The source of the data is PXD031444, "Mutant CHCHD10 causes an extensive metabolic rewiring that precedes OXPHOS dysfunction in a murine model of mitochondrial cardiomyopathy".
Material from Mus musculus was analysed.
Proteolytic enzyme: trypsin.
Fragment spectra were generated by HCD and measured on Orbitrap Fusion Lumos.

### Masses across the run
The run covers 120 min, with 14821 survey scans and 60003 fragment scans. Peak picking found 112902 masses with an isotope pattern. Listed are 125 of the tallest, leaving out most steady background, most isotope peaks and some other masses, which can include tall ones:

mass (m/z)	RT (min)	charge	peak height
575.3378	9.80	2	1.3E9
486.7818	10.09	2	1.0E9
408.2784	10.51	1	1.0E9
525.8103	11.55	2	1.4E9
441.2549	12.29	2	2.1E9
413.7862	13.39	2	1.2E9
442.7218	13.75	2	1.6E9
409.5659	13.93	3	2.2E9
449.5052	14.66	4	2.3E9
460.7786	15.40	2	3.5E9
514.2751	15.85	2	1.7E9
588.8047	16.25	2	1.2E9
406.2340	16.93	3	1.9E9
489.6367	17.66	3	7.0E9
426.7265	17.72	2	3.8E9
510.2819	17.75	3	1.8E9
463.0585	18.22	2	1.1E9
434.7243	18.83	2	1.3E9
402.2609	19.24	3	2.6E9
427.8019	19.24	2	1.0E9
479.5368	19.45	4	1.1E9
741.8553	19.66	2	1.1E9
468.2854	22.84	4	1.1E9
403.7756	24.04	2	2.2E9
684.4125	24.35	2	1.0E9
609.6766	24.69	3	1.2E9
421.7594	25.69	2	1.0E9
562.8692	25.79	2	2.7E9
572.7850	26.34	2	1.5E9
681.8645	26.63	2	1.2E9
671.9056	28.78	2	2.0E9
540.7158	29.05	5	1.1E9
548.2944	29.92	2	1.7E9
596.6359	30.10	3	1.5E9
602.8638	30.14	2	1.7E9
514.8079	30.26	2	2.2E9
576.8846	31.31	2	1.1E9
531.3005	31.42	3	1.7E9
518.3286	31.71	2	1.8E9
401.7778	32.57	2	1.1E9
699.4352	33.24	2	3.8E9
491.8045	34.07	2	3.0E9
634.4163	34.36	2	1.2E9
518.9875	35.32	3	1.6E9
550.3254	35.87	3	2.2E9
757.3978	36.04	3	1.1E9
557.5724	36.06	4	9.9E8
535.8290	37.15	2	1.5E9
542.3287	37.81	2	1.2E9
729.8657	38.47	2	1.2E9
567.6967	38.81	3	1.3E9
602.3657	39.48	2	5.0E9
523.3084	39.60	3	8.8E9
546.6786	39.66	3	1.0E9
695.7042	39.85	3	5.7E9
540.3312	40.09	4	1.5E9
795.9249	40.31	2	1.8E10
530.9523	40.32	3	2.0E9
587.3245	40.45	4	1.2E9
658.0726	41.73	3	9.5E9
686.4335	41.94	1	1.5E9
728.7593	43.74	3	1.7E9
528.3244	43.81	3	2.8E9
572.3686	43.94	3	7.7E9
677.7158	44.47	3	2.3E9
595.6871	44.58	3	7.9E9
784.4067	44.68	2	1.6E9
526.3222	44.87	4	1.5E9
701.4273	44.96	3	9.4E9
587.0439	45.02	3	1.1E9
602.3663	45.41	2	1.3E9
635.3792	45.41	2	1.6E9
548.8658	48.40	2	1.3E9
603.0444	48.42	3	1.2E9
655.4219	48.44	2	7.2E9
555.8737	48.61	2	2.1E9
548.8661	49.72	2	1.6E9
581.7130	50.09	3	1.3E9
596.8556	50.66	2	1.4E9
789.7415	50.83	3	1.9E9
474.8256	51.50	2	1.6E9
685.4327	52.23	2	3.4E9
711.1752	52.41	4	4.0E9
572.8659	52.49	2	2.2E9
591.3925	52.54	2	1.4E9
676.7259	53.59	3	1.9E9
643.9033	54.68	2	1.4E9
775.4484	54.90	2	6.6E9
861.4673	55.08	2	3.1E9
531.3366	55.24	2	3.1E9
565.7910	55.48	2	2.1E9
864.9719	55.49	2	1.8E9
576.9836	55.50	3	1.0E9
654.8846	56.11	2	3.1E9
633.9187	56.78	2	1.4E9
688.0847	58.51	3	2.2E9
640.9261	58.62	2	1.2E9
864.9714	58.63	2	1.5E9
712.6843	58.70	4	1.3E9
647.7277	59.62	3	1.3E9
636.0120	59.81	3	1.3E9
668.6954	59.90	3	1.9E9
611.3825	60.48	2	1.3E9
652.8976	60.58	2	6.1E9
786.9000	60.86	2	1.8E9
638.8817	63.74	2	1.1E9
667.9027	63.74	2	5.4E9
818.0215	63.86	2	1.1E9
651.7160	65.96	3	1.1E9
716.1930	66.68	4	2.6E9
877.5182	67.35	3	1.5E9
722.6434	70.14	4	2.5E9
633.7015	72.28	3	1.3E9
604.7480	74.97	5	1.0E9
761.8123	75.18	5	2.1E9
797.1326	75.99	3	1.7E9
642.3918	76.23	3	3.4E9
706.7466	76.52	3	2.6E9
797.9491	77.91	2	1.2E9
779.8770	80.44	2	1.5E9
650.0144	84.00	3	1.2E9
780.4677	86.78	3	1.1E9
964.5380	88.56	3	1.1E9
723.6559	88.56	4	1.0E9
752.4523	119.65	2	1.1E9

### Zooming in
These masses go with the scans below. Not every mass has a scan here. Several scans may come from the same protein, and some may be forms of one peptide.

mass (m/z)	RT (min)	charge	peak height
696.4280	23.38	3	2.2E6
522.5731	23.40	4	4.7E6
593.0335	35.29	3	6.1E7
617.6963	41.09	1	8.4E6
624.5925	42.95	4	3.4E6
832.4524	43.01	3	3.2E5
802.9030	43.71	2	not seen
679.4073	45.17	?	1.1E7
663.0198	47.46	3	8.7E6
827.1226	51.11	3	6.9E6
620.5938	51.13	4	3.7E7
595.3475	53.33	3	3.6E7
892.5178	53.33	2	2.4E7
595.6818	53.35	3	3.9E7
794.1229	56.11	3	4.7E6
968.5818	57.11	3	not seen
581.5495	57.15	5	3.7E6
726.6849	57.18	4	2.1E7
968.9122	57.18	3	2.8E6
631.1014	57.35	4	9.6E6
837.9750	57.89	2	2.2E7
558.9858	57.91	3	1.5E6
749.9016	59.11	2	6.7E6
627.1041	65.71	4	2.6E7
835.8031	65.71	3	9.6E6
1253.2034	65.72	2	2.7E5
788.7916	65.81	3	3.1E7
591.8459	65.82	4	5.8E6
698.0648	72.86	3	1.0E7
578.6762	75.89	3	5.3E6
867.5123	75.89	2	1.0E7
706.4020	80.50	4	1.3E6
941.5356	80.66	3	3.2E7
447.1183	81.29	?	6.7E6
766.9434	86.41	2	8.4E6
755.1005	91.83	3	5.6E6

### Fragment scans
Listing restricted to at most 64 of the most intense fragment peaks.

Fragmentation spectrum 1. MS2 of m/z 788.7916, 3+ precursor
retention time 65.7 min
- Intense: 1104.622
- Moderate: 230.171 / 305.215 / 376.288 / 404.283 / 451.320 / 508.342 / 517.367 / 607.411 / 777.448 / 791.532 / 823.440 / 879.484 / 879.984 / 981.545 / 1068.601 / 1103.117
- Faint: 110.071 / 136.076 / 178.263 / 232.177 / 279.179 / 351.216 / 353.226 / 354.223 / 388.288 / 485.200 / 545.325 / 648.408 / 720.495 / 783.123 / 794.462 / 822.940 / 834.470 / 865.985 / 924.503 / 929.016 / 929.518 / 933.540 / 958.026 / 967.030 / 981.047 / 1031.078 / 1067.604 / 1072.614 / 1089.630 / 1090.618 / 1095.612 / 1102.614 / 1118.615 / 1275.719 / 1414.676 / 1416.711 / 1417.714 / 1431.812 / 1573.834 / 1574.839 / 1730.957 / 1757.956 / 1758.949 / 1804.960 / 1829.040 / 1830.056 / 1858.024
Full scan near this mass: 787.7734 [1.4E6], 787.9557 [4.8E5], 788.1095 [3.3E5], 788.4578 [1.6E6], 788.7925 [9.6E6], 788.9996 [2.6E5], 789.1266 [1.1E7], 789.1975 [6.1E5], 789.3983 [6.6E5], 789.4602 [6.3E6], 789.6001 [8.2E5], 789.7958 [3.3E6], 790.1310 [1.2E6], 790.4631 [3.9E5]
Matched peaks:
305.215 → cleaved tag
376.288 → a1
404.283 → b1
451.320 → y1
485.200 → internal PSNAD
508.342 → y2
517.367 → b2
545.325 → b7++
607.411 → y3
648.408 → b3
720.495 → y4
777.448 → b4
783.123 → precursor-NH3+++
791.532 → y5
794.462 → y13++
822.940 → b13++
823.440 → b13++ 13C
834.470 → b5
879.484 → b14++
879.984 → b14++ 13C
924.503 → y15++
929.016 → b15++
929.518 → b15++ 13C
933.540 → b6
981.047 → y16++
1072.614 → b7-NH3
1275.719 → y10
1573.834 → b12
1574.839 → b12 13C
1757.956 → b14
1758.949 → b14 13C
Assignment: [TMTpro]-VLMEGVRPSNADALVGK[TMTpro] (high, 99%)
Protein: Complement C3 (C3, P01027)

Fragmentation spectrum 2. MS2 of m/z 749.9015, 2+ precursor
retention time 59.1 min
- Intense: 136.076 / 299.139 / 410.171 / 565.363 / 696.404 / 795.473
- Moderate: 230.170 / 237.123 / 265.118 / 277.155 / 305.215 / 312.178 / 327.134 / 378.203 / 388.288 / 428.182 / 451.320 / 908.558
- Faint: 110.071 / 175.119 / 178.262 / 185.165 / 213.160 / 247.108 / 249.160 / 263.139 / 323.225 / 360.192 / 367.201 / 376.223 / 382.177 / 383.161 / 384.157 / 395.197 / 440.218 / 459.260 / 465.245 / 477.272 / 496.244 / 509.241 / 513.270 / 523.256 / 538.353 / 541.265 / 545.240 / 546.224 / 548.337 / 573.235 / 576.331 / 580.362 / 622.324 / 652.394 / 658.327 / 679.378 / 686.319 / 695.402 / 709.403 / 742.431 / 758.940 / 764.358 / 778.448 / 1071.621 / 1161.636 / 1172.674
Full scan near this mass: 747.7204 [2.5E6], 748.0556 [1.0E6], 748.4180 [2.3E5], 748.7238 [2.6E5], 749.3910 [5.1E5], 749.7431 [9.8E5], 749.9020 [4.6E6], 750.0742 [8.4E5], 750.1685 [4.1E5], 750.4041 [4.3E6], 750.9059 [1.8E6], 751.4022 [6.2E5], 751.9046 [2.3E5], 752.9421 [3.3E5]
Matched peaks:
136.076 → imm. Y
185.165 → internal LV-CO
213.160 → internal LV
237.123 → internal YT-CO
247.108 → internal YT-H2O
249.160 → internal YL-CO
265.118 → internal YT
277.155 → internal YL
299.139 → a2
305.215 → cleaved tag
327.134 → b2
360.192 → internal TYL-H2O
376.223 → internal YLV
378.203 → internal TYL
410.171 → b3-H2O
428.182 → b3
451.320 → y1
477.272 → internal TYLV
541.265 → internal YTYL
548.337 → y2-NH3
565.363 → y2
573.235 → b4-H2O
679.378 → y3-NH3
686.319 → b5-H2O
696.404 → y3
778.448 → y4-NH3
795.473 → y4
908.558 → y5
1071.621 → y6
1172.674 → y7
Assignment: YYTYLVMNK[TMTpro] (high, 99%)
Protein: Complement C3 (C3, P01027)

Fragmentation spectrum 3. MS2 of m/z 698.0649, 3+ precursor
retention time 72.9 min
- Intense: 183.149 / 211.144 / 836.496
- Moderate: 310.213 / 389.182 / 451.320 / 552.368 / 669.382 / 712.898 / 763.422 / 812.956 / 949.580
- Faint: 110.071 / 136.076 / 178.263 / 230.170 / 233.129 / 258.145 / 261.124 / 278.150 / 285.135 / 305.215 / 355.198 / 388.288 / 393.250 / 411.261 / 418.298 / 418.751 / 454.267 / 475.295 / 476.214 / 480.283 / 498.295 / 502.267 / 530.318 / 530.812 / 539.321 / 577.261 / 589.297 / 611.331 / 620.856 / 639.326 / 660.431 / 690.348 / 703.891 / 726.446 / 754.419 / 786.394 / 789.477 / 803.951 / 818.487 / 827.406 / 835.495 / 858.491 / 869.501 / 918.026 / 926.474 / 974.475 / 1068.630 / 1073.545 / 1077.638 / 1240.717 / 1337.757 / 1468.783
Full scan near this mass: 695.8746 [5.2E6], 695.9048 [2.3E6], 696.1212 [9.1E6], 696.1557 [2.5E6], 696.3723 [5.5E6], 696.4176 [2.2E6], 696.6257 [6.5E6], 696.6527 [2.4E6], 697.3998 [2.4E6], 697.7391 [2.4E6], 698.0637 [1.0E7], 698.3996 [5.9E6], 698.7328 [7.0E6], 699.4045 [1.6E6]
Matched peaks:
110.071 → imm. H
136.076 → imm. Y
183.149 → internal IP-CO
211.144 → internal IP
233.129 → internal PY-CO
258.145 → b3
261.124 → internal PY
285.135 → internal HF
305.215 → cleaved tag
310.213 → internal PIV
355.198 → b4
389.182 → internal PYQ
411.261 → internal PIVT
418.751 → y4++
451.320 → y1
475.295 → y5++
476.214 → internal SPYQ
498.295 → internal PIVTS
502.267 → internal PYQI
530.318 → y6-H2O++
530.812 → y6-NH3++
539.321 → y6++
552.368 → y2
620.856 → y7++
639.326 → internal PYQIH
669.382 → y8++
703.891 → y9-H2O++
712.898 → y9++
754.419 → y10-H2O++
763.422 → y10++
786.394 → internal PYQIHF
803.951 → y11-H2O++
812.956 → y11++
818.487 → y4-H2O
836.496 → y4
869.501 → y12++
918.026 → y13++
949.580 → y5
1077.638 → y6
1337.757 → y8
Assignment: SGIPIVTSPYQIHFTK[TMTpro] (high, 99%)
Protein: Complement C3 (C3, P01027)

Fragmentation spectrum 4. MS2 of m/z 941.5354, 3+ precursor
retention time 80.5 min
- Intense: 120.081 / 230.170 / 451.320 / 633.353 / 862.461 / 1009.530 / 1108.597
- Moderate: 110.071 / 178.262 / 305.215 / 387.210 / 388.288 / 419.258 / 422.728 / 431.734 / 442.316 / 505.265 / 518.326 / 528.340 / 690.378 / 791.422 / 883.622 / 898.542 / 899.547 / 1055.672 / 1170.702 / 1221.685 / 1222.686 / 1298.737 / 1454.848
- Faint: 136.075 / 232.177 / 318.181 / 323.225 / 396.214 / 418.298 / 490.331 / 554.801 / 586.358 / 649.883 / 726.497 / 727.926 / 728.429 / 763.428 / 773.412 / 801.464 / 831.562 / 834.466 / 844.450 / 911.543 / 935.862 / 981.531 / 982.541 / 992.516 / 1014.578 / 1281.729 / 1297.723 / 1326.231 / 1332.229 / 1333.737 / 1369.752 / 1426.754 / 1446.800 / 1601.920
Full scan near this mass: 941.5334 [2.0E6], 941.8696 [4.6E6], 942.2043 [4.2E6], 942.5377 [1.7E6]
Matched peaks:
120.081 → imm. F
305.215 → cleaved tag
318.181 → internal AFV
419.258 → b1
442.316 → y2++
451.320 → y1
490.331 → a2
518.326 → b2
528.340 → y4++
633.353 → b3
649.883 → y6++
690.378 → b4
727.926 → y8++
728.429 → y8++ 13C
763.428 → a5
773.412 → b5-H2O
791.422 → b5
801.464 → y9++
834.466 → a6
844.450 → b6-H2O
862.461 → b6
883.622 → y2
898.542 → y11-H2O++
935.862 → precursor-NH3+++
981.531 → a7
982.541 → a7 13C
1009.530 → b7
1055.672 → y4
1108.597 → b8
1170.702 → y5
1221.685 → b9
1222.686 → b9 13C
1281.729 → y6-NH3
1454.848 → y8
1601.920 → y9
Assignment: [TMTpro]-NVDGTAFVIFGVQDGDK[TMTpro]K[TMTpro] (high, 99%)
Protein: Complement C3 (C3, P01027)

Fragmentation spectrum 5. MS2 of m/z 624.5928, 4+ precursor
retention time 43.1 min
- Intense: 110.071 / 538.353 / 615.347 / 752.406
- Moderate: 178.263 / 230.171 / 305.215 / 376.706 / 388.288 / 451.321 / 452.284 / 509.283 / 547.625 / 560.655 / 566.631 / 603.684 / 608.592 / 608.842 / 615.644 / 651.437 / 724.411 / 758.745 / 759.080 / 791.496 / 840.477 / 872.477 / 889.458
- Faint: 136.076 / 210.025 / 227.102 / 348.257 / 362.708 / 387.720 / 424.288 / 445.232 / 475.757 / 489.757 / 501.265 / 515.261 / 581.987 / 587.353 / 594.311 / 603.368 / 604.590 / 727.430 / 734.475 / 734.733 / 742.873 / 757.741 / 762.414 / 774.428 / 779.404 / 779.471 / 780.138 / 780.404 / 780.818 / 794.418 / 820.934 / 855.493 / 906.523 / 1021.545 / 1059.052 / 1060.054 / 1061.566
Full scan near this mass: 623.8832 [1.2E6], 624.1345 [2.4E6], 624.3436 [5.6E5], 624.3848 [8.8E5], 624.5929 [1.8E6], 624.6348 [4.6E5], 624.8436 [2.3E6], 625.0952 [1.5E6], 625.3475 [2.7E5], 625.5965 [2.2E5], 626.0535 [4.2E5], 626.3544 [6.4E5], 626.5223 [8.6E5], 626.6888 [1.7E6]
Matched peaks:
110.071 → imm. H
136.076 → imm. Y
227.102 → internal PE
305.215 → cleaved tag
376.706 → b3++
424.288 → a1
451.321 → y1
452.284 → b1
489.757 → b5++
509.283 → b7+++
538.353 → y2
547.625 → b8+++
566.631 → b9+++
581.987 → y10+++
587.353 → a2
608.592 → precursor-CH4SO++++
608.842 → precursor-CH4SO++++ 13C
615.347 → b2
615.644 → b10+++
651.437 → y3
724.411 → a3
734.475 → y4-CH4SO
752.406 → b3
774.428 → internal PEK[TMTpro]D
791.496 → y5-CH4SO
820.934 → b8++
840.477 → y10-CH4SO++
855.493 → y5
872.477 → y10++
889.458 → internal PEK[TMTpro]DD
906.523 → y6-CH4SO
1021.545 → y7-CH4SO
Assignment: [TMTpro]-FYHPEK[TMTpro]DDGM[Oxidation]LSK[TMTpro] (fairly high, 95%); or [TMTpro]-FYHPDK[TMTpro]EDGM[Oxidation]LSK[TMTpro] (very low, 5%)
The fragments do not clearly separate these candidates.
Protein: Complement C3 (C3, P01027)

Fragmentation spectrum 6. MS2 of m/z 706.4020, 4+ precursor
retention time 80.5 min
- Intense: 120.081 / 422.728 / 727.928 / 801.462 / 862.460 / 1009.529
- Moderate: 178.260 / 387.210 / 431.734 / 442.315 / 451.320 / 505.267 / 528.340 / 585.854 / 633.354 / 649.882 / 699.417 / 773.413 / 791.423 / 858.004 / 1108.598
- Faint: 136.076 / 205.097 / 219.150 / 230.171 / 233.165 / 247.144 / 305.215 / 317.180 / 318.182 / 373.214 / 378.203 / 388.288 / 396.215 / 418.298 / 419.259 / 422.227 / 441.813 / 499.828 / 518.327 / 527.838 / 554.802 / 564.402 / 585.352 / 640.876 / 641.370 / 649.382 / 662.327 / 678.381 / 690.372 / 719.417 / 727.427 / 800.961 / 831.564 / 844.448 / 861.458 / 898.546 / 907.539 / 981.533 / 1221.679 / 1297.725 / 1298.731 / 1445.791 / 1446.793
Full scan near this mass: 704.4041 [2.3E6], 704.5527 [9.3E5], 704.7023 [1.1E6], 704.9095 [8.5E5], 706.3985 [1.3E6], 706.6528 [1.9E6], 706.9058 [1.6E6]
The same neutral mass as scan 4, in a different charge state and at about the same time. The peaks in common include that scan's b8, b9, y1, y2++, y4++, y6++, y8++ and y9++.
Matched peaks:
120.081 → imm. F
205.097 → internal FG
219.150 → internal FV-CO
247.144 → internal FV
305.215 → cleaved tag
318.182 → internal AFV
419.259 → b1
442.315 → y2++
451.320 → y1
499.828 → y3++
518.327 → b2
528.340 → y4++
585.854 → y5++
633.354 → b3
640.876 → y6-H2O++
641.370 → y6-NH3++
649.882 → y6++
690.372 → b4
699.417 → y7++
719.417 → y8-NH3++
727.928 → y8++
773.413 → b5-H2O
791.423 → b5
801.462 → y9++
844.448 → b6-H2O
858.004 → y10++
862.460 → b6
907.539 → y11++
981.533 → a7
1009.529 → b7
1108.598 → b8
1221.679 → b9
Assignment: [TMTpro]-NVDGTAFVIFGVQDGDK[TMTpro]K[TMTpro] (high, 99%)
Protein: Complement C3 (C3, P01027)

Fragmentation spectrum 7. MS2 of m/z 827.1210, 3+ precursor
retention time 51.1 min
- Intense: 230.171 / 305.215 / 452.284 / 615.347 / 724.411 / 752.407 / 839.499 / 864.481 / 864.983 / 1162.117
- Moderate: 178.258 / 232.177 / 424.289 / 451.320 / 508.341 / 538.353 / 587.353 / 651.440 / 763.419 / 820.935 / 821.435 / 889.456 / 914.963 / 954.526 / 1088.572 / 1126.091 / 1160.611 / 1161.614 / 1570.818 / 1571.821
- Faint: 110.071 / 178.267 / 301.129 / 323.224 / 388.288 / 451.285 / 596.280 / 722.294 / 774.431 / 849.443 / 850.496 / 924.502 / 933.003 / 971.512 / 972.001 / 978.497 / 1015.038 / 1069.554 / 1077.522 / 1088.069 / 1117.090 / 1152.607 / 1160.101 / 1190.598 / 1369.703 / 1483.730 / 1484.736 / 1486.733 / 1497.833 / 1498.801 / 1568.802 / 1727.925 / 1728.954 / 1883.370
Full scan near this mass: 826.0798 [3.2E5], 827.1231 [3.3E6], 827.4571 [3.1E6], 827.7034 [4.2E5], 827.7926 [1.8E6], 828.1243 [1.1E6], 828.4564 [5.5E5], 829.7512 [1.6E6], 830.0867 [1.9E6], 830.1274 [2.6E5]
Compared with scan 5, the neutral mass is about 16.00 Da lighter. Recurring here: scan 5's b1, b2, b3, b8++, y1, y2 and y3. Shifted by that mass, divided by the ion's charge: scan 5's y5 to 839.499, y10++ to 864.481.
Matched peaks:
110.071 → imm. H
301.129 → internal YH
305.215 → cleaved tag
424.289 → a1
451.320 → y1
452.284 → b1
538.353 → y2
587.353 → a2
615.347 → b2
651.440 → y3
724.411 → a3
752.407 → b3
763.419 → b7++
774.431 → internal PEK[TMTpro]D
820.935 → b8++
821.435 → b8++ 13C
839.499 → y5
864.481 → y10++
864.983 → y10++ 13C
889.456 → internal PEK[TMTpro]DD
914.963 → b10++
924.502 → y11-NH3++
933.003 → y11++
954.526 → y6
971.512 → b11++
978.497 → b5
1069.554 → y7
Assignment: [TMTpro]-FYHPEK[TMTpro]DDGMLSK[TMTpro] (high, 99%)
Protein: Complement C3 (C3, P01027)

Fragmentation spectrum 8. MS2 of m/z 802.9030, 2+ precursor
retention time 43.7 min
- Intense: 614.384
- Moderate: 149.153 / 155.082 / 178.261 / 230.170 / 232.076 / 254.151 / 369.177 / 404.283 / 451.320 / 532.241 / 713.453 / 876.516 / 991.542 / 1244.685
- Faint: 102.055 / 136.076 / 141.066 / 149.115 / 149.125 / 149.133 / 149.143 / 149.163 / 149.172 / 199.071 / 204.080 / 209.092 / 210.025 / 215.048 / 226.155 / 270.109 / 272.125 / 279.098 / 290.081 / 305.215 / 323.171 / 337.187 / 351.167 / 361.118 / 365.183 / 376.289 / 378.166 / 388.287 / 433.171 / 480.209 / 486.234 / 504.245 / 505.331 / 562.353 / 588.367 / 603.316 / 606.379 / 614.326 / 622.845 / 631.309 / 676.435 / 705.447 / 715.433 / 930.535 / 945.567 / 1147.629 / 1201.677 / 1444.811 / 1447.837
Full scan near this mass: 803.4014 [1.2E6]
Matched peaks:
102.055 → imm. E
136.076 → imm. Y
155.082 → internal PG
204.080 → a2
232.076 → b2
254.151 → internal PGV
272.125 → internal GVD
279.098 → internal DY
290.081 → internal C[Carbamidomethyl]E
305.215 → cleaved tag
361.118 → b3
369.177 → internal PGVD
378.166 → internal VDY
451.320 → y1
532.241 → internal PGVDY
614.384 → y2
622.845 → y8++
631.309 → internal PGVDYV
713.453 → y3
876.516 → y4
991.542 → y5
1147.629 → y7
1244.685 → y8
Assignment: AC[Carbamidomethyl]EPGVDYVYK[TMTpro] (high, 99%)
Protein: Complement C3 (C3, P01027)

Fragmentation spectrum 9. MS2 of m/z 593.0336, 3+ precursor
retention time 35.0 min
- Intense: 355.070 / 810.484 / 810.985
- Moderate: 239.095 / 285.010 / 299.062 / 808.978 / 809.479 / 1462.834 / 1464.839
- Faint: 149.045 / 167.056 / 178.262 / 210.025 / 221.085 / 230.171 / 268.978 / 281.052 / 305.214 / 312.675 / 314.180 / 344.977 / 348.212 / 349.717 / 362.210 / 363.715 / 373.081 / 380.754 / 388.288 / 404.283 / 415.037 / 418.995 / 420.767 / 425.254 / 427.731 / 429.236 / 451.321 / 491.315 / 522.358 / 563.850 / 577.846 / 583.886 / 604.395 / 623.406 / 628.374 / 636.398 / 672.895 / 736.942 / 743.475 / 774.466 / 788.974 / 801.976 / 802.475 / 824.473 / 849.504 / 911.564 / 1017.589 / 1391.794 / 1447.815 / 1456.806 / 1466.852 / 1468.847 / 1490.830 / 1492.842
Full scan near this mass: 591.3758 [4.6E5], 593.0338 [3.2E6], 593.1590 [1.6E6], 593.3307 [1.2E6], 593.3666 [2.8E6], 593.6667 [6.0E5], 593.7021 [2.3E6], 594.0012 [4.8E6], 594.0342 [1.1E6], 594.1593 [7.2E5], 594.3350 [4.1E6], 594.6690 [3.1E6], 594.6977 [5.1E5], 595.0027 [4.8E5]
Matched peaks:
305.214 → cleaved tag
380.754 → b4++
404.283 → b1
420.767 → b5-NH3++
425.254 → y5++
451.321 → y1
491.315 → b2
522.358 → y2
577.846 → b8++
604.395 → b3
623.406 → y3
628.374 → b9++
743.475 → b4-NH3
849.504 → y5
911.564 → b6-NH3
1017.589 → y7
Assignment: [TMTpro]-VSIRPAPETAK[TMTpro] (fairly high, 90%)
Protein: Complement C3 (C3, P01027)

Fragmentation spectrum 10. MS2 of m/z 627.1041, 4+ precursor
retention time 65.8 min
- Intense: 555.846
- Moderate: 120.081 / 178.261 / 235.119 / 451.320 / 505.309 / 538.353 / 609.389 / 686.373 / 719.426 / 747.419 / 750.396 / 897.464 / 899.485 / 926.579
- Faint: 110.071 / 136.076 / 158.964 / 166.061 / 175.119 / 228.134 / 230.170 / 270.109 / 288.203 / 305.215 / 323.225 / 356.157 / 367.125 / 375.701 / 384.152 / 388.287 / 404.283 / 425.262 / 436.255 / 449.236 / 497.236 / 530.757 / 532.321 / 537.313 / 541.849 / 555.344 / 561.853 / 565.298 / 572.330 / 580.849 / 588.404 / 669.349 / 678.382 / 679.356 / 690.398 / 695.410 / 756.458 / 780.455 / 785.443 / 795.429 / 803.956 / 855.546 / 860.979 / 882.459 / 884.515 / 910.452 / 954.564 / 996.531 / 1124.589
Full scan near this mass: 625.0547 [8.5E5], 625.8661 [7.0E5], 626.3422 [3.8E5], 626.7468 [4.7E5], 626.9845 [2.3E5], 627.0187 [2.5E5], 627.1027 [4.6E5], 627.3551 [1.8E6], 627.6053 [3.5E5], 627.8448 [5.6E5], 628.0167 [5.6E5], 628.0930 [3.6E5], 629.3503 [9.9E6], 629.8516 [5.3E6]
Matched peaks:
110.071 → imm. H
120.081 → imm. F
175.119 → y1
228.134 → internal NL
270.109 → internal PGD
288.203 → y2
305.215 → cleaved tag
384.152 → internal PGDN
425.262 → y3
436.255 → b1
497.236 → internal PGDNL
555.846 → b4++
565.298 → b2
572.330 → y4
669.349 → y5-NH3
678.382 → b3
686.373 → y5
690.398 → b7++
747.419 → b8++
785.443 → y6
803.956 → b9++
860.979 → b10++
882.459 → y7-NH3
899.485 → y7
Assignment: [TMTpro]-MELK[TMTpro]PGDNLNVNFHLR (high, 99%)
Protein: Complement C3 (C3, P01027)

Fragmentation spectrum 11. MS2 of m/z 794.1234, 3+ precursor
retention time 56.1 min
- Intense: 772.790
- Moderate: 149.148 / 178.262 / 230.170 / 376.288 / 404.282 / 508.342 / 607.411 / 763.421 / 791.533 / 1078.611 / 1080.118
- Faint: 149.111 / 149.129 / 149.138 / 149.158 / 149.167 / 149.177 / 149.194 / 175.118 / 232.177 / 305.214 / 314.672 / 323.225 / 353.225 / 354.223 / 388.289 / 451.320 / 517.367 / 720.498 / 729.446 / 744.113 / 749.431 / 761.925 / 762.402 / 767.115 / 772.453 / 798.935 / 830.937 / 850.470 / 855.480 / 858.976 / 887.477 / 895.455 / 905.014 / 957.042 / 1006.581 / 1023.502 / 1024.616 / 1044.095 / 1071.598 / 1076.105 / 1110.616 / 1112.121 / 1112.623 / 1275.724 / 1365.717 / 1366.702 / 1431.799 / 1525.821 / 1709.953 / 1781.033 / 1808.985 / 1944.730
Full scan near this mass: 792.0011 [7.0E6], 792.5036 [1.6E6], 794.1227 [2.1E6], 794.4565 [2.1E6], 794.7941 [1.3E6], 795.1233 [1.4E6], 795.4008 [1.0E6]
Relative to scan 1, this peptide measures about 16.00 Da heavier. The peaks in common include scan 1's b1, b2, y1, y2, y3, y4, y5 and y10. Shifted by that mass, divided by the ion's charge: scan 1's b5 to 850.470, b13++ to 830.937, b14++ to 887.477.
Matched peaks:
305.214 → cleaved tag
376.288 → a1
404.282 → b1
451.320 → y1
508.342 → y2
517.367 → b2
607.411 → y3
720.498 → y4
729.446 → b4-CH4SO
772.790 → precursor-CH4SO+++
791.533 → y5
830.937 → b13++
850.470 → b5
858.976 → y14++
887.477 → b14++
1275.724 → y10
1525.821 → b12-CH4SO
1709.953 → b14-CH4SO
Assignment: [TMTpro]-VLM[Oxidation]EGVRPSNADALVGK[TMTpro] (high, 99%)
Protein: Complement C3 (C3, P01027)

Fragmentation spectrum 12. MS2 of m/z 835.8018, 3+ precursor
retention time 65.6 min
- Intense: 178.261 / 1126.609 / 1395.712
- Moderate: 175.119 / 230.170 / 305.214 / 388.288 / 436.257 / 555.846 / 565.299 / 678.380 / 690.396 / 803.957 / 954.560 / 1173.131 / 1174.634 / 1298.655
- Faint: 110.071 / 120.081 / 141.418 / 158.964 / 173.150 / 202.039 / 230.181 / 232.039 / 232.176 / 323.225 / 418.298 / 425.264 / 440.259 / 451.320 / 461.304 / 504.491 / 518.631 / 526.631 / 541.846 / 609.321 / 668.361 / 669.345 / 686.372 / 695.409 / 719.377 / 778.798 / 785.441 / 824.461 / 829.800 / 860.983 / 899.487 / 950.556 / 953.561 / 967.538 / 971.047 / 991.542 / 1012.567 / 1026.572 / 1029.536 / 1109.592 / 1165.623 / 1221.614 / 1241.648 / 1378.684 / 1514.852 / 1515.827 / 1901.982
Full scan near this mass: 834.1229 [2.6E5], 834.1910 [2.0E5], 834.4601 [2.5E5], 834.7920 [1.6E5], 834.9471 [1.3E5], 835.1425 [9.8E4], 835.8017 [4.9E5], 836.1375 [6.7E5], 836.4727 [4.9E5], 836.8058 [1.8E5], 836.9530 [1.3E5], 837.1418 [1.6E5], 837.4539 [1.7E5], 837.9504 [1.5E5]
Same neutral mass as scan 10, at another charge and at about the same time. Shared peaks include scan 10's b7++, b9++, b10++, y1, y3, y5, y6 and y7.
Matched peaks:
110.071 → imm. H
120.081 → imm. F
175.119 → y1
305.214 → cleaved tag
425.264 → y3
436.257 → b1
555.846 → b4++
565.299 → b2
669.345 → y5-NH3
678.380 → b3
686.372 → y5
690.396 → b7++
785.441 → y6
803.957 → b9++
829.800 → precursor-H2O+++
860.983 → b10++
899.487 → y7
967.538 → b12++
971.047 → y14++
1012.567 → y8
1026.572 → y15-H2O++
1109.592 → b14++
1126.609 → y9
1241.648 → y10
1298.655 → y11
1378.684 → y12-NH3
1395.712 → y12
Assignment: [TMTpro]-MELK[TMTpro]PGDNLNVNFHLR (high, 99%)
Protein: Complement C3 (C3, P01027)

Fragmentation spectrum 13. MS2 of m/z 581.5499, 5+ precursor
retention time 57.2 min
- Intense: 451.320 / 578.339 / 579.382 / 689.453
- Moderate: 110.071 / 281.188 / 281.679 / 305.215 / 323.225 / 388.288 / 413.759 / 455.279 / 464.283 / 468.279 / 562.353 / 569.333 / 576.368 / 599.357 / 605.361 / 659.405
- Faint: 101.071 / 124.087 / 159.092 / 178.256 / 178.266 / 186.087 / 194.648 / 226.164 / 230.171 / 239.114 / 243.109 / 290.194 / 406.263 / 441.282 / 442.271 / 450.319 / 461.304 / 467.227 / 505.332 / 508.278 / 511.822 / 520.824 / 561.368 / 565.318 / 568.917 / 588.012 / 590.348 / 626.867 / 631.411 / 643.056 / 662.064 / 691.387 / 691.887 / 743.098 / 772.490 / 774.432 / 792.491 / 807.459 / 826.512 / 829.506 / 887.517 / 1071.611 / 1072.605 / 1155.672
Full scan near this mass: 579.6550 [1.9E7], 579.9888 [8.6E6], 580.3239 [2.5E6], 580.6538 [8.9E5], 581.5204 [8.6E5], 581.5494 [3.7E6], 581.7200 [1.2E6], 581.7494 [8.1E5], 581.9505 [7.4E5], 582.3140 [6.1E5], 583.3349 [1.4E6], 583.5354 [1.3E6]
Matched peaks:
101.071 → imm. Q
110.071 → imm. H
186.087 → internal GQ
226.164 → y1++
239.114 → internal HT
243.109 → internal GQG
281.679 → y2-NH3++
290.194 → y2++
305.215 → cleaved tag
406.263 → b1
413.759 → b5++
451.320 → y1
455.279 → b6-H2O++
464.283 → b6++
467.227 → internal HTLD
505.332 → b2
511.822 → b7-H2O++
520.824 → b7++
561.368 → y2-H2O
562.353 → y2-NH3
569.333 → b8-H2O++
576.368 → b3
578.339 → b8++
579.382 → y2
605.361 → b11+++
626.867 → b9++
643.056 → b12+++
659.405 → internal PEK[TMTpro]
662.064 → b13+++
689.453 → b4
691.387 → b10++
691.887 → b10++ 13C
772.490 → internal PEK[TMTpro]L
774.432 → internal DPEK[TMTpro]
792.491 → y5
826.512 → b5
829.506 → internal PEK[TMTpro]LG
1155.672 → b8
Assignment: [TMTpro]-TVAIHTLDPEK[TMTpro]LGQGGVQK[TMTpro] (high, 99%)
Protein: Complement C3 (C3, P01027)

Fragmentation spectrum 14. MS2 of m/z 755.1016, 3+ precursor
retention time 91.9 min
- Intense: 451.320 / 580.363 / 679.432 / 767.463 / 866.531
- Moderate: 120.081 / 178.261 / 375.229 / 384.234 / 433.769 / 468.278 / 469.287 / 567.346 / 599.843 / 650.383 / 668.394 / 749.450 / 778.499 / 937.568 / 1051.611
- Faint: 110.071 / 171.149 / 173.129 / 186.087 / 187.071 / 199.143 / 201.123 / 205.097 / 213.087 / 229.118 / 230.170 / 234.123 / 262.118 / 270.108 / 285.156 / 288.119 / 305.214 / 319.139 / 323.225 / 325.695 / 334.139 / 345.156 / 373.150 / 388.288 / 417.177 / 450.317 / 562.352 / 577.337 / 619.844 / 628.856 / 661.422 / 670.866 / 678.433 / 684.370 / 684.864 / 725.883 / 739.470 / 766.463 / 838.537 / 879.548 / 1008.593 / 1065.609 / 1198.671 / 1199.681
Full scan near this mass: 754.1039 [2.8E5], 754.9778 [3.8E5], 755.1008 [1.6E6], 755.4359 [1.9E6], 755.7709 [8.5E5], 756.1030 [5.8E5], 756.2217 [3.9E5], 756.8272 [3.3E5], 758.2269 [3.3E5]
Matched peaks:
120.081 → imm. F
171.149 → internal VV-CO
173.129 → internal VT-CO
186.087 → internal AN
187.071 → internal GE
199.143 → internal VV
201.123 → internal VT
205.097 → internal FG
229.118 → internal VE
234.123 → internal NF-CO
262.118 → internal NF
270.108 → internal GET-H2O
285.156 → internal VAN
288.119 → internal GET
305.214 → cleaved tag
319.139 → internal NFG
334.139 → internal FGE
451.320 → y1
468.278 → b1
562.352 → y2-H2O
567.346 → b2
580.363 → y2
650.383 → b3-H2O
661.422 → y3-H2O
668.394 → b3
679.432 → y3
739.470 → a4
749.450 → b4-H2O
767.463 → b4
778.499 → y4
838.537 → a5
866.531 → b5
879.548 → y5
937.568 → b6
1008.593 → y6
1051.611 → b7
1065.609 → y7
1198.671 → b8
1199.681 → b8 13C
Assignment: [TMTpro]-YVTVVANFGETVVEK[TMTpro] (high, 99%)
Protein: Complement C3 (C3, P01027)

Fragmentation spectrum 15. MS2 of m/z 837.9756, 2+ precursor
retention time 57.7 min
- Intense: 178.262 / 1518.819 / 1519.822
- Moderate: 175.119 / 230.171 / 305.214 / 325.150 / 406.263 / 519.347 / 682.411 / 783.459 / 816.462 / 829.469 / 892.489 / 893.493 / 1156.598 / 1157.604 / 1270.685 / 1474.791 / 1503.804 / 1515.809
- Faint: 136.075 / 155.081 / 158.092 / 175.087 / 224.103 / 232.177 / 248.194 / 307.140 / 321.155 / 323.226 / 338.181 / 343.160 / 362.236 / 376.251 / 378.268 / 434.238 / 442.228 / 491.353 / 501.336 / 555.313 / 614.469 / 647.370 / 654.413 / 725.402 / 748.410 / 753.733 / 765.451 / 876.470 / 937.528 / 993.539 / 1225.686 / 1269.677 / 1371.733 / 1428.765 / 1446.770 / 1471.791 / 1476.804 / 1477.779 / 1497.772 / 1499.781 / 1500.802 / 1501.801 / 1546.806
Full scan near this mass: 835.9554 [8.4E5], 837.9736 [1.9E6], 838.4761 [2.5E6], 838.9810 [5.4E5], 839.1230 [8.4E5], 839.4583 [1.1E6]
Matched peaks:
136.075 → imm. Y
158.092 → y1-NH3
175.119 → y1
305.214 → cleaved tag
321.155 → y2-NH3
338.181 → y2
343.160 → internal TPGS
378.268 → a1
406.263 → b1
434.238 → y3-NH3
442.228 → internal PGSTV
491.353 → a2
501.336 → b2-H2O
519.347 → b2
555.313 → internal PGSTVL
654.413 → a3
682.411 → b3
765.451 → b4-H2O
783.459 → b4
829.469 → precursor-NH3++
892.489 → y8
893.493 → y8 13C
937.528 → b6
993.539 → y9
1156.598 → y10
1269.677 → y11
Assignment: [TMTpro]-TIYTPGSTVLYR (high, 99%)
Protein: Complement C3 (C3, P01027)

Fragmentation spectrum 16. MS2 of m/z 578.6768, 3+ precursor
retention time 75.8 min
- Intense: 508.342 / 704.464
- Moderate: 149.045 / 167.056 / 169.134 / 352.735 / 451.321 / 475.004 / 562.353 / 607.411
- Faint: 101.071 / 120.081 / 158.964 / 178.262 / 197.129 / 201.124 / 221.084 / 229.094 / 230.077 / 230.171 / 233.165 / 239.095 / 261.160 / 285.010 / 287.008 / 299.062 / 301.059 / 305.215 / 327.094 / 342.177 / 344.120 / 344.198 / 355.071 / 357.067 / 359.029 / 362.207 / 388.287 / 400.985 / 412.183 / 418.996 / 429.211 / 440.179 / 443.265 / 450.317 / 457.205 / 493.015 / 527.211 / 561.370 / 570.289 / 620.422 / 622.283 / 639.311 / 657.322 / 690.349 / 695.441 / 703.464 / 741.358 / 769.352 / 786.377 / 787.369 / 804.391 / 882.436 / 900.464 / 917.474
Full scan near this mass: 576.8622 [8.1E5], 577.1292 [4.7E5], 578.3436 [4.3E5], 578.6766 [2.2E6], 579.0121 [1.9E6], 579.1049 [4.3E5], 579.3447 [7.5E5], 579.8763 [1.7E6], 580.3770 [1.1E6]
Matched peaks:
120.081 → imm. F
169.134 → internal PV-CO
197.129 → internal PV
201.124 → internal TV
229.094 → internal NN
230.077 → internal DN
233.165 → a2
261.160 → b2
305.215 → cleaved tag
342.177 → internal NNL
344.120 → internal DNN
344.198 → b3-H2O
352.735 → y4++
362.207 → b3
443.265 → b4-H2O
451.321 → y1
457.205 → internal DNNL
508.342 → y2
607.411 → y3
690.349 → b6
704.464 → y4
786.377 → b7-H2O
787.369 → b7-NH3
804.391 → b7
917.474 → b8
Assignment: IFTVDNNLLPVGK[TMTpro] (high, 99%)
Protein: Complement C3 (C3, P01027)

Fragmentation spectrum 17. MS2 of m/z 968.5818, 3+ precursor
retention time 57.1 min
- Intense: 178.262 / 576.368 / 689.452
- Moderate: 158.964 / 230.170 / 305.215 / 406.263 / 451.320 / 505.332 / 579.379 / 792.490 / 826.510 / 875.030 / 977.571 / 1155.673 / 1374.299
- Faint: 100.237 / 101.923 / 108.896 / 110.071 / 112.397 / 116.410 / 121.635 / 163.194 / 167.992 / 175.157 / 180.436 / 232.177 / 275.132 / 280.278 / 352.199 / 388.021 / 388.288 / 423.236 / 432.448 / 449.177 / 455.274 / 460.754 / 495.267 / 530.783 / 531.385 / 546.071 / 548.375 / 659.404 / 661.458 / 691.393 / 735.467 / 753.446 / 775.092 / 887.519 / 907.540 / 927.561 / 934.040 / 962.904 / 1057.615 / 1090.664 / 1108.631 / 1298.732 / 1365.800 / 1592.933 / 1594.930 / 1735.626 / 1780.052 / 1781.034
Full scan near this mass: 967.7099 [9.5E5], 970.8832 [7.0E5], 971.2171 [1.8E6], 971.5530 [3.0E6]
Same neutral mass as scan 13, in a different charge state and at about the same time. The peaks in common include scan 13's b3, b4, b5, b8, b10++, y1, y2 and y5.
Matched peaks:
110.071 → imm. H
305.215 → cleaved tag
352.199 → internal IHT
406.263 → b1
423.236 → internal AIHT
451.320 → y1
455.274 → b6-H2O++
505.332 → b2
548.375 → a3
576.368 → b3
579.379 → y2
659.404 → internal PEK[TMTpro]
661.458 → a4
689.452 → b4
691.393 → b10++
735.467 → y4
792.490 → y5
826.510 → b5
875.030 → y11++
907.540 → b11++
927.561 → b6
962.904 → precursor-NH3+++
977.571 → y7
1090.664 → y8
1155.673 → b8
Assignment: [TMTpro]-TVAIHTLDPEK[TMTpro]LGQGGVQK[TMTpro] (high, 99%)
Protein: Complement C3 (C3, P01027)

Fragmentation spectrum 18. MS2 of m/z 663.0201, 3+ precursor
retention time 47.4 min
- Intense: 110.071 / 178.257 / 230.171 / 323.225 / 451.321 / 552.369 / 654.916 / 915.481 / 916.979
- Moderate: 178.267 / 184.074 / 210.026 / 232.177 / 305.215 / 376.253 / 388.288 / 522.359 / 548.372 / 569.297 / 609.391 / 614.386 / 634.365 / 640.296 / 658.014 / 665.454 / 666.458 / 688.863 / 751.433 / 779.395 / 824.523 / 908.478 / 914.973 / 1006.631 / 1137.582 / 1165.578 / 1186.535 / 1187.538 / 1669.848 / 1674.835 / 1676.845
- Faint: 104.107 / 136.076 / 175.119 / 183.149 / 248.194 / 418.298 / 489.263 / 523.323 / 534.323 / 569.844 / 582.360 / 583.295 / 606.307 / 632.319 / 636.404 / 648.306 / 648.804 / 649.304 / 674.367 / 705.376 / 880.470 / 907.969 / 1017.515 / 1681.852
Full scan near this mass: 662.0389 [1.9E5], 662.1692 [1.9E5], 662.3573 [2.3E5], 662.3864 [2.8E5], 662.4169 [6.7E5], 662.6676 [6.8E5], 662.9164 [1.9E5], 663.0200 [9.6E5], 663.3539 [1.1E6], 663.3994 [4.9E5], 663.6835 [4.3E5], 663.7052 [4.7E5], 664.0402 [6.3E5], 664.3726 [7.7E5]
Matched peaks:
110.071 → imm. H
305.215 → cleaved tag
376.253 → b1
451.321 → y1
523.323 → b2
552.369 → y2
636.404 → b3
665.454 → y3
751.433 → b4
Assignment: [TMTpro]-AFIDC[Carbamidomethyl]C[Carbamidomethyl]NHITK[TMTpro] (high, 99%)
Protein: Complement C3 (C3, P01027)

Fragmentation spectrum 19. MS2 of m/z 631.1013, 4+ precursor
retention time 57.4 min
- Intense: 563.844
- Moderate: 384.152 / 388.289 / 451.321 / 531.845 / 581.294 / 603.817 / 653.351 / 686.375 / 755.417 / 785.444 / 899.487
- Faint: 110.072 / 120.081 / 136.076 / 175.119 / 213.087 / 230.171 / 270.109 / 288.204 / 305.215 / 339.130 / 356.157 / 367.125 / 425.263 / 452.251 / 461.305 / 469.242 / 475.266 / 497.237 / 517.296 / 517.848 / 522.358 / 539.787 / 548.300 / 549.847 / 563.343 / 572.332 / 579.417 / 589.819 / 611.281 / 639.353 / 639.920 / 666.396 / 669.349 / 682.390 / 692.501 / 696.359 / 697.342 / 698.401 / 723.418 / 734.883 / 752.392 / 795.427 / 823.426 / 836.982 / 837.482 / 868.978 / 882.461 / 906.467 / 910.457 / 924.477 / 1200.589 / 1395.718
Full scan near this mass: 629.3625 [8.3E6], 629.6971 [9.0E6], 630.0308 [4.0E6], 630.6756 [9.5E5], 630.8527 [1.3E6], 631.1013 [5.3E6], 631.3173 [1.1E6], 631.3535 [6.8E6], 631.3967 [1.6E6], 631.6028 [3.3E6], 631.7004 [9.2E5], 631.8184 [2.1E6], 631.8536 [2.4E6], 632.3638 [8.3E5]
Against scan 10, the neutral mass is about 15.99 Da heavier. The peaks in common include that scan's y1, y2, y3, y4, y5, y6 and y7. Shifted by that mass, divided by the ion's charge: that scan's b1 to 452.251, b2 to 581.294, b4++ to 563.844, b7++ to 698.401, b8++ to 755.417.
Matched peaks:
110.072 → imm. H
120.081 → imm. F
175.119 → y1
270.109 → internal PGD
288.204 → y2
305.215 → cleaved tag
384.152 → internal PGDN
425.263 → y3
452.251 → b1
497.237 → internal PGDNL
517.296 → b2-CH4SO
563.844 → b4++
572.332 → y4
581.294 → b2
611.281 → internal PGDNLN
669.349 → y5-NH3
686.375 → y5
698.401 → b7++
755.417 → b8++
785.444 → y6
868.978 → b10++
882.461 → y7-NH3
899.487 → y7
1395.718 → y12
Assignment: [TMTpro]-M[Oxidation]ELK[TMTpro]PGDNLNVNFHLR (high, 99%)
Protein: Complement C3 (C3, P01027)

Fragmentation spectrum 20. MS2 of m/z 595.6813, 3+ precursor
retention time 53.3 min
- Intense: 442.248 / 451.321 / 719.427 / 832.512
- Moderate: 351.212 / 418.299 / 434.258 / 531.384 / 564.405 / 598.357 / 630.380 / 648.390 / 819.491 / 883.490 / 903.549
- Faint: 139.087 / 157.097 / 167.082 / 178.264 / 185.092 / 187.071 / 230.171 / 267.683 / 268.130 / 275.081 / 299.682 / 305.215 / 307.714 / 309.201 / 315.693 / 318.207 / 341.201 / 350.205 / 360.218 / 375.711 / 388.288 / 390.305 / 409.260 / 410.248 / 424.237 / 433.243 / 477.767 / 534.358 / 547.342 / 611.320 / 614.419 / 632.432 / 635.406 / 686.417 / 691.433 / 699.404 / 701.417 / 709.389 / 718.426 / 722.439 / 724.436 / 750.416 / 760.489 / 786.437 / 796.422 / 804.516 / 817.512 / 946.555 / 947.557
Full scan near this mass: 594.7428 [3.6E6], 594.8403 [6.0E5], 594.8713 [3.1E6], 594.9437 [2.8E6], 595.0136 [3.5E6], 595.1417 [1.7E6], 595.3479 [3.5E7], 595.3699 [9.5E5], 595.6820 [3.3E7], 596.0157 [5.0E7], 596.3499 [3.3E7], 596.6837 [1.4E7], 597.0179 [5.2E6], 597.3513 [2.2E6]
Matched peaks:
305.215 → cleaved tag
390.305 → a1
418.299 → b1
451.321 → y1
531.384 → b2
564.405 → y2
614.419 → b3-H2O
632.432 → b3
724.436 → y3
760.489 → b4
817.512 → b5
946.555 → b6
947.557 → b6 13C
Assignment: [TMTpro]-LITQGENC[Carbamidomethyl]IK[TMTpro] at M+1 (high, 99%)
Protein: Complement C3 (C3, P01027)

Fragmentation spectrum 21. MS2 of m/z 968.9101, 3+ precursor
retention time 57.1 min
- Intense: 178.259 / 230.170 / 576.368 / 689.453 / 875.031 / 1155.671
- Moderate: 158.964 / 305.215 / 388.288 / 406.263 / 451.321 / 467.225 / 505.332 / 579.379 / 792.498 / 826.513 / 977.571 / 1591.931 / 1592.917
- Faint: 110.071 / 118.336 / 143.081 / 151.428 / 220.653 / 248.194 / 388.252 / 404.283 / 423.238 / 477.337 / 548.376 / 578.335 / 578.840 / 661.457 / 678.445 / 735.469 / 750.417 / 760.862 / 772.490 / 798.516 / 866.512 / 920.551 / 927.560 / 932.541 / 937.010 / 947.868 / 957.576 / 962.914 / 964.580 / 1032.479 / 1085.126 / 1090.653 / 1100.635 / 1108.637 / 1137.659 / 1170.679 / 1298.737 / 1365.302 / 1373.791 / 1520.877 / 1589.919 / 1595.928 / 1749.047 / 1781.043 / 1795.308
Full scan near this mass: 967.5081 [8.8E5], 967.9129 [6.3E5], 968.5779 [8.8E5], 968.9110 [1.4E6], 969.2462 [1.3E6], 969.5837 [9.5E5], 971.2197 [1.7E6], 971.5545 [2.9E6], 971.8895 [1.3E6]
Matched peaks:
110.071 → imm. H
305.215 → cleaved tag
406.263 → b1
423.238 → internal AIHT
451.321 → y1
467.225 → internal HTLD
477.337 → a2
505.332 → b2
548.376 → a3
576.368 → b3
578.335 → b8++
578.840 → b8++ 13C
579.379 → y2
661.457 → a4
678.445 → y3
689.453 → b4
735.469 → y4
772.490 → internal PEK[TMTpro]L
792.498 → y5
798.516 → a5
826.513 → b5
866.512 → y11-NH3++
875.031 → y11++
920.551 → y6
927.560 → b6
932.541 → y12++
957.576 → internal PEK[TMTpro]LGQ
977.571 → y7
1085.126 → b15++
1090.653 → y8
1137.659 → b8-H2O
1155.671 → b8
1749.047 → y11
Assignment: [TMTpro]-TVAIHTLDPEK[TMTpro]LGQGGVQK[TMTpro] at M+1 (high, 99%)
Protein: Complement C3 (C3, P01027)

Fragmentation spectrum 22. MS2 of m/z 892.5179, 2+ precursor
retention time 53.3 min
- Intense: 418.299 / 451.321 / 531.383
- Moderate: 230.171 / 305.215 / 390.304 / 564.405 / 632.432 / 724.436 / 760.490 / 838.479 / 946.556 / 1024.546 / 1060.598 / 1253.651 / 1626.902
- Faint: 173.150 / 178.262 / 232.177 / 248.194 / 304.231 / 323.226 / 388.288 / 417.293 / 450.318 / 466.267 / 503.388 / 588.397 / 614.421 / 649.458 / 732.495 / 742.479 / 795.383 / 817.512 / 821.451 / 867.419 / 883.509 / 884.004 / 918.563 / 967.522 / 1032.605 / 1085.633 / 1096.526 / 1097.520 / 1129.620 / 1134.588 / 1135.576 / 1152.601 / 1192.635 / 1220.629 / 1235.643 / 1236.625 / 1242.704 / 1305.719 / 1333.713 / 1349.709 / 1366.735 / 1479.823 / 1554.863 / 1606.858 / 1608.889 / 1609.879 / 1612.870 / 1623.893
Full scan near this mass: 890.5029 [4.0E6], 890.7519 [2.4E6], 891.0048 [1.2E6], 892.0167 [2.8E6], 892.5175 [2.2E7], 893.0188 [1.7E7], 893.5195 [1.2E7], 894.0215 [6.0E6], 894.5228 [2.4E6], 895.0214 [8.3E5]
Matched peaks:
305.215 → cleaved tag
390.304 → a1
418.299 → b1
451.321 → y1
503.388 → a2
531.383 → b2
564.405 → y2
614.421 → b3-H2O
632.432 → b3
724.436 → y3
732.495 → a4
742.479 → b4-H2O
760.490 → b4
817.512 → b5
821.451 → y4-NH3
838.479 → y4
883.509 → precursor-H2O++
884.004 → precursor-NH3++
918.563 → a6
946.556 → b6
967.522 → y5
1024.546 → y6
1032.605 → a7
1060.598 → b7
1134.588 → y7-H2O
1135.576 → y7-NH3
1152.601 → y7
1192.635 → a8
1220.629 → b8
1235.643 → y8-H2O
1236.625 → y8-NH3
1253.651 → y8
1305.719 → a9
1333.713 → b9
1349.709 → y9-NH3
1366.735 → y9
Assignment: [TMTpro]-LITQGENC[Carbamidomethyl]IK[TMTpro] (high, 99%)
Protein: Complement C3 (C3, P01027)

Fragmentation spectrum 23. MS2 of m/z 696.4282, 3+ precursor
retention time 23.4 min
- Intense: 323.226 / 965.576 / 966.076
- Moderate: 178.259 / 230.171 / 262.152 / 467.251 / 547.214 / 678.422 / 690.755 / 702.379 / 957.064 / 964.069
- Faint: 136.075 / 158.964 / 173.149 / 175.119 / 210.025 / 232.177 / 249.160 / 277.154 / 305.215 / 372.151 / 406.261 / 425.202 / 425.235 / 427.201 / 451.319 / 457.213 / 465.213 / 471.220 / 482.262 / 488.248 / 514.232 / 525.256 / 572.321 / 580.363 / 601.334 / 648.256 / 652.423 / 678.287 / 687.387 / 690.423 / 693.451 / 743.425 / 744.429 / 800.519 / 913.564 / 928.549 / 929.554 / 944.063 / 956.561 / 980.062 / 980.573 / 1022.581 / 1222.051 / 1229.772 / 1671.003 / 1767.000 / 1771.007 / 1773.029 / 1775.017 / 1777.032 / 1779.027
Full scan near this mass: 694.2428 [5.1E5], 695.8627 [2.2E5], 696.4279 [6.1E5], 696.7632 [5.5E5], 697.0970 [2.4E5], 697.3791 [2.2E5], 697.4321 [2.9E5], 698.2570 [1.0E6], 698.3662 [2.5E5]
Matched peaks:
175.119 → y1
262.152 → y2
305.215 → cleaved tag
406.261 → b1
471.220 → y4-NH3
488.248 → y4
601.334 → y5
690.423 → precursor-H2O+++
690.755 → precursor-NH3+++
693.451 → b4++
702.379 → y6
800.519 → b6++
913.564 → b8++
Assignment: [TMTpro]-TK[TMTpro]K[TMTpro]DTLPESR (high, 99%)
Protein: Complement C3 (C3, P01027)

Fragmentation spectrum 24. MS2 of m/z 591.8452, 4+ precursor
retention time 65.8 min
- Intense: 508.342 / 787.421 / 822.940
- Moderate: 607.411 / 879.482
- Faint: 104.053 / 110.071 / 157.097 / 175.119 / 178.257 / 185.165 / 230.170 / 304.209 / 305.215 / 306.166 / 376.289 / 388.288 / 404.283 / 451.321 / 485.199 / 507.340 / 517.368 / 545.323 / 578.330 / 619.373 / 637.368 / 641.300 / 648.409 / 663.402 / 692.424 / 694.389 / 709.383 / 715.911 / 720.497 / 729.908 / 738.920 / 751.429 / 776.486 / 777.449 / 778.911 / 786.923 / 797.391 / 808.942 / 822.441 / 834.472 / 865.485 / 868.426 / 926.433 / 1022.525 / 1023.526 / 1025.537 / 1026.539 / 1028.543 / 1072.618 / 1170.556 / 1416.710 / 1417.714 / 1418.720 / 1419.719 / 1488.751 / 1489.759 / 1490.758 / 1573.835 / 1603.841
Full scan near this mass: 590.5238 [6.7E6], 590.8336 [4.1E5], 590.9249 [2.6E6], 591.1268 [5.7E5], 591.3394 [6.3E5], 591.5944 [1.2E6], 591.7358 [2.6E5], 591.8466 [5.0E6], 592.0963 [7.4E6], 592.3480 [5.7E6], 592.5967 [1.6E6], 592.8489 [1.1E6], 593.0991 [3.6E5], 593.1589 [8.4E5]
The same neutral mass as scan 1, in a different charge state and at about the same time. Shared peaks include scan 1's b7++, b12, b13++, b14++, y1, y2, y3 and y4.
Matched peaks:
104.053 → imm. M
157.097 → internal GV
304.209 → y3++
305.215 → cleaved tag
376.289 → a1
404.283 → b1
451.321 → y1
485.199 → internal PSNAD
508.342 → y2
517.368 → b2
545.323 → b7++
607.411 → y3
637.368 → b9++
648.409 → b3
694.389 → b10++
720.497 → y4
729.908 → b11++
777.449 → b4
778.911 → b12-NH3++
787.421 → b12++
822.940 → b13++
834.472 → b5
879.482 → b14++
1072.618 → b7-NH3
1573.835 → b12
Assignment: [TMTpro]-VLMEGVRPSNADALVGK[TMTpro] (high, 99%)
Protein: Complement C3 (C3, P01027)

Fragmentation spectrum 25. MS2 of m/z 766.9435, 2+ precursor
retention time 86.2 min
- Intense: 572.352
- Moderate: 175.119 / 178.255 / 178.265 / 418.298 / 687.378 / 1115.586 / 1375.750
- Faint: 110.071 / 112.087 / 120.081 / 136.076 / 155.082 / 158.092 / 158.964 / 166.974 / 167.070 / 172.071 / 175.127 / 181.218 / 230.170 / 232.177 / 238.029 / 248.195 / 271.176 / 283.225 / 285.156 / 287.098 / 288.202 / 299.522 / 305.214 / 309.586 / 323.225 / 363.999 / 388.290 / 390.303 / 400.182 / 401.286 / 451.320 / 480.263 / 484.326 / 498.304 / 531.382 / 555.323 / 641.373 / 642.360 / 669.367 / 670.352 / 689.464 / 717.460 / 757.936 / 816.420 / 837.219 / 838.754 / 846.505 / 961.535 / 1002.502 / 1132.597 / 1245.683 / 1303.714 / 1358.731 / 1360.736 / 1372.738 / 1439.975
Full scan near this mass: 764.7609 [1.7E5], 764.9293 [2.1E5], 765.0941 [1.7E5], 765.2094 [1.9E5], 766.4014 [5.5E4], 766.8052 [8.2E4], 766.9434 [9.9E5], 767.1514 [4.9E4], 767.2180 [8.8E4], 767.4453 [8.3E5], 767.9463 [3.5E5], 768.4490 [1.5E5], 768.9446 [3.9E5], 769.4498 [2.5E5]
Matched peaks:
112.087 → imm. R-NH3
158.092 → y1-NH3
172.071 → internal GN
175.119 → y1
271.176 → y2-NH3
285.156 → internal GNL
287.098 → internal N[Deamidated]GN
288.202 → y2
305.214 → cleaved tag
390.303 → a1
400.182 → internal N[Deamidated]GNL
401.286 → y3
418.298 → b1
498.304 → y4-NH3
531.382 → b2
555.323 → y5-NH3
572.352 → y5
670.352 → y6-NH3
687.378 → y6
689.464 → a3
717.460 → b3
757.936 → precursor-H2O++
816.420 → y7
846.505 → b4
961.535 → b5
1002.502 → y8
1115.586 → y9
1132.597 → b7
1245.683 → b8
Assignment: [TMTpro]-LLWEN[Deamidated]GNLLR (high, 99%)
Protein: Complement C3 (C3, P01027)

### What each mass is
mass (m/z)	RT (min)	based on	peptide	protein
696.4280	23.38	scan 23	[TMTpro]-TK[TMTpro]K[TMTpro]DTLPESR	C3
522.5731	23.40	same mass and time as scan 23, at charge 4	[TMTpro]-TK[TMTpro]K[TMTpro]DTLPESR	C3
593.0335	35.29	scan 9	[TMTpro]-VSIRPAPETAK[TMTpro]	C3
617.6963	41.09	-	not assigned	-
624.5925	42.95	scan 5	[TMTpro]-FYHPEK[TMTpro]DDGM[Oxidation]LSK[TMTpro]	C3
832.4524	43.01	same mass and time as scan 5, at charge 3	[TMTpro]-FYHPEK[TMTpro]DDGM[Oxidation]LSK[TMTpro]	C3
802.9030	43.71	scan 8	AC[Carbamidomethyl]EPGVDYVYK[TMTpro]	C3
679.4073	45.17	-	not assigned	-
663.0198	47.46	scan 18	[TMTpro]-AFIDC[Carbamidomethyl]C[Carbamidomethyl]NHITK[TMTpro]	C3
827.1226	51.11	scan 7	[TMTpro]-FYHPEK[TMTpro]DDGMLSK[TMTpro]	C3
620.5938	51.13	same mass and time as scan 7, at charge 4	[TMTpro]-FYHPEK[TMTpro]DDGMLSK[TMTpro]	C3
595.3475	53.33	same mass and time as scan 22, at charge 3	[TMTpro]-LITQGENC[Carbamidomethyl]IK[TMTpro]	C3
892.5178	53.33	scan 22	[TMTpro]-LITQGENC[Carbamidomethyl]IK[TMTpro]	C3
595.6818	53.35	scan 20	[TMTpro]-LITQGENC[Carbamidomethyl]IK[TMTpro] at M+1	C3
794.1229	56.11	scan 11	[TMTpro]-VLM[Oxidation]EGVRPSNADALVGK[TMTpro]	C3
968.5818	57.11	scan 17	[TMTpro]-TVAIHTLDPEK[TMTpro]LGQGGVQK[TMTpro]	C3
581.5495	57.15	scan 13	[TMTpro]-TVAIHTLDPEK[TMTpro]LGQGGVQK[TMTpro]	C3
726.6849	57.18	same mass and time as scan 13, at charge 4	[TMTpro]-TVAIHTLDPEK[TMTpro]LGQGGVQK[TMTpro]	C3
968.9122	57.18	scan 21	[TMTpro]-TVAIHTLDPEK[TMTpro]LGQGGVQK[TMTpro] at M+1	C3
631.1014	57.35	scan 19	[TMTpro]-M[Oxidation]ELK[TMTpro]PGDNLNVNFHLR	C3
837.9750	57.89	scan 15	[TMTpro]-TIYTPGSTVLYR	C3
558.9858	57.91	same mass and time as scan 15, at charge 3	[TMTpro]-TIYTPGSTVLYR	C3
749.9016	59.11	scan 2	YYTYLVMNK[TMTpro]	C3
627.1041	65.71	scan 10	[TMTpro]-MELK[TMTpro]PGDNLNVNFHLR	C3
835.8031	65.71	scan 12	[TMTpro]-MELK[TMTpro]PGDNLNVNFHLR	C3
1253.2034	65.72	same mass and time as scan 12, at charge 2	[TMTpro]-MELK[TMTpro]PGDNLNVNFHLR	C3
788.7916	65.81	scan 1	[TMTpro]-VLMEGVRPSNADALVGK[TMTpro]	C3
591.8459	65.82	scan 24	[TMTpro]-VLMEGVRPSNADALVGK[TMTpro]	C3
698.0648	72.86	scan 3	SGIPIVTSPYQIHFTK[TMTpro]	C3
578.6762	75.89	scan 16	IFTVDNNLLPVGK[TMTpro]	C3
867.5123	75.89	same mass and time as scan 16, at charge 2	IFTVDNNLLPVGK[TMTpro]	C3
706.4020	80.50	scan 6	[TMTpro]-NVDGTAFVIFGVQDGDK[TMTpro]K[TMTpro]	C3
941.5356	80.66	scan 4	[TMTpro]-NVDGTAFVIFGVQDGDK[TMTpro]K[TMTpro]	C3
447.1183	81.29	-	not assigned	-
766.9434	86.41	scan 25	[TMTpro]-LLWEN[Deamidated]GNLLR	C3
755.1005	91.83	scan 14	[TMTpro]-YVTVVANFGETVVEK[TMTpro]	C3

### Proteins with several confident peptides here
- Scans 1, 2, 3, 4, 5, 6, 7, 8, 9, 10, 11, 12, 13, 14, 15, 16, 17, 18, 19, 20, 21, 22, 23, 24 and 25: 16 peptides of Complement C3 (C3, P01027). These scans cover residues 106-120, 138-162, 265-282, 307-323, 345-360, 426-435, 463-478, 489-497, 713-733, 941-959, 1311-1320, 1365-1375, 1492-1504 and 1536-1546 of its 1663 residues.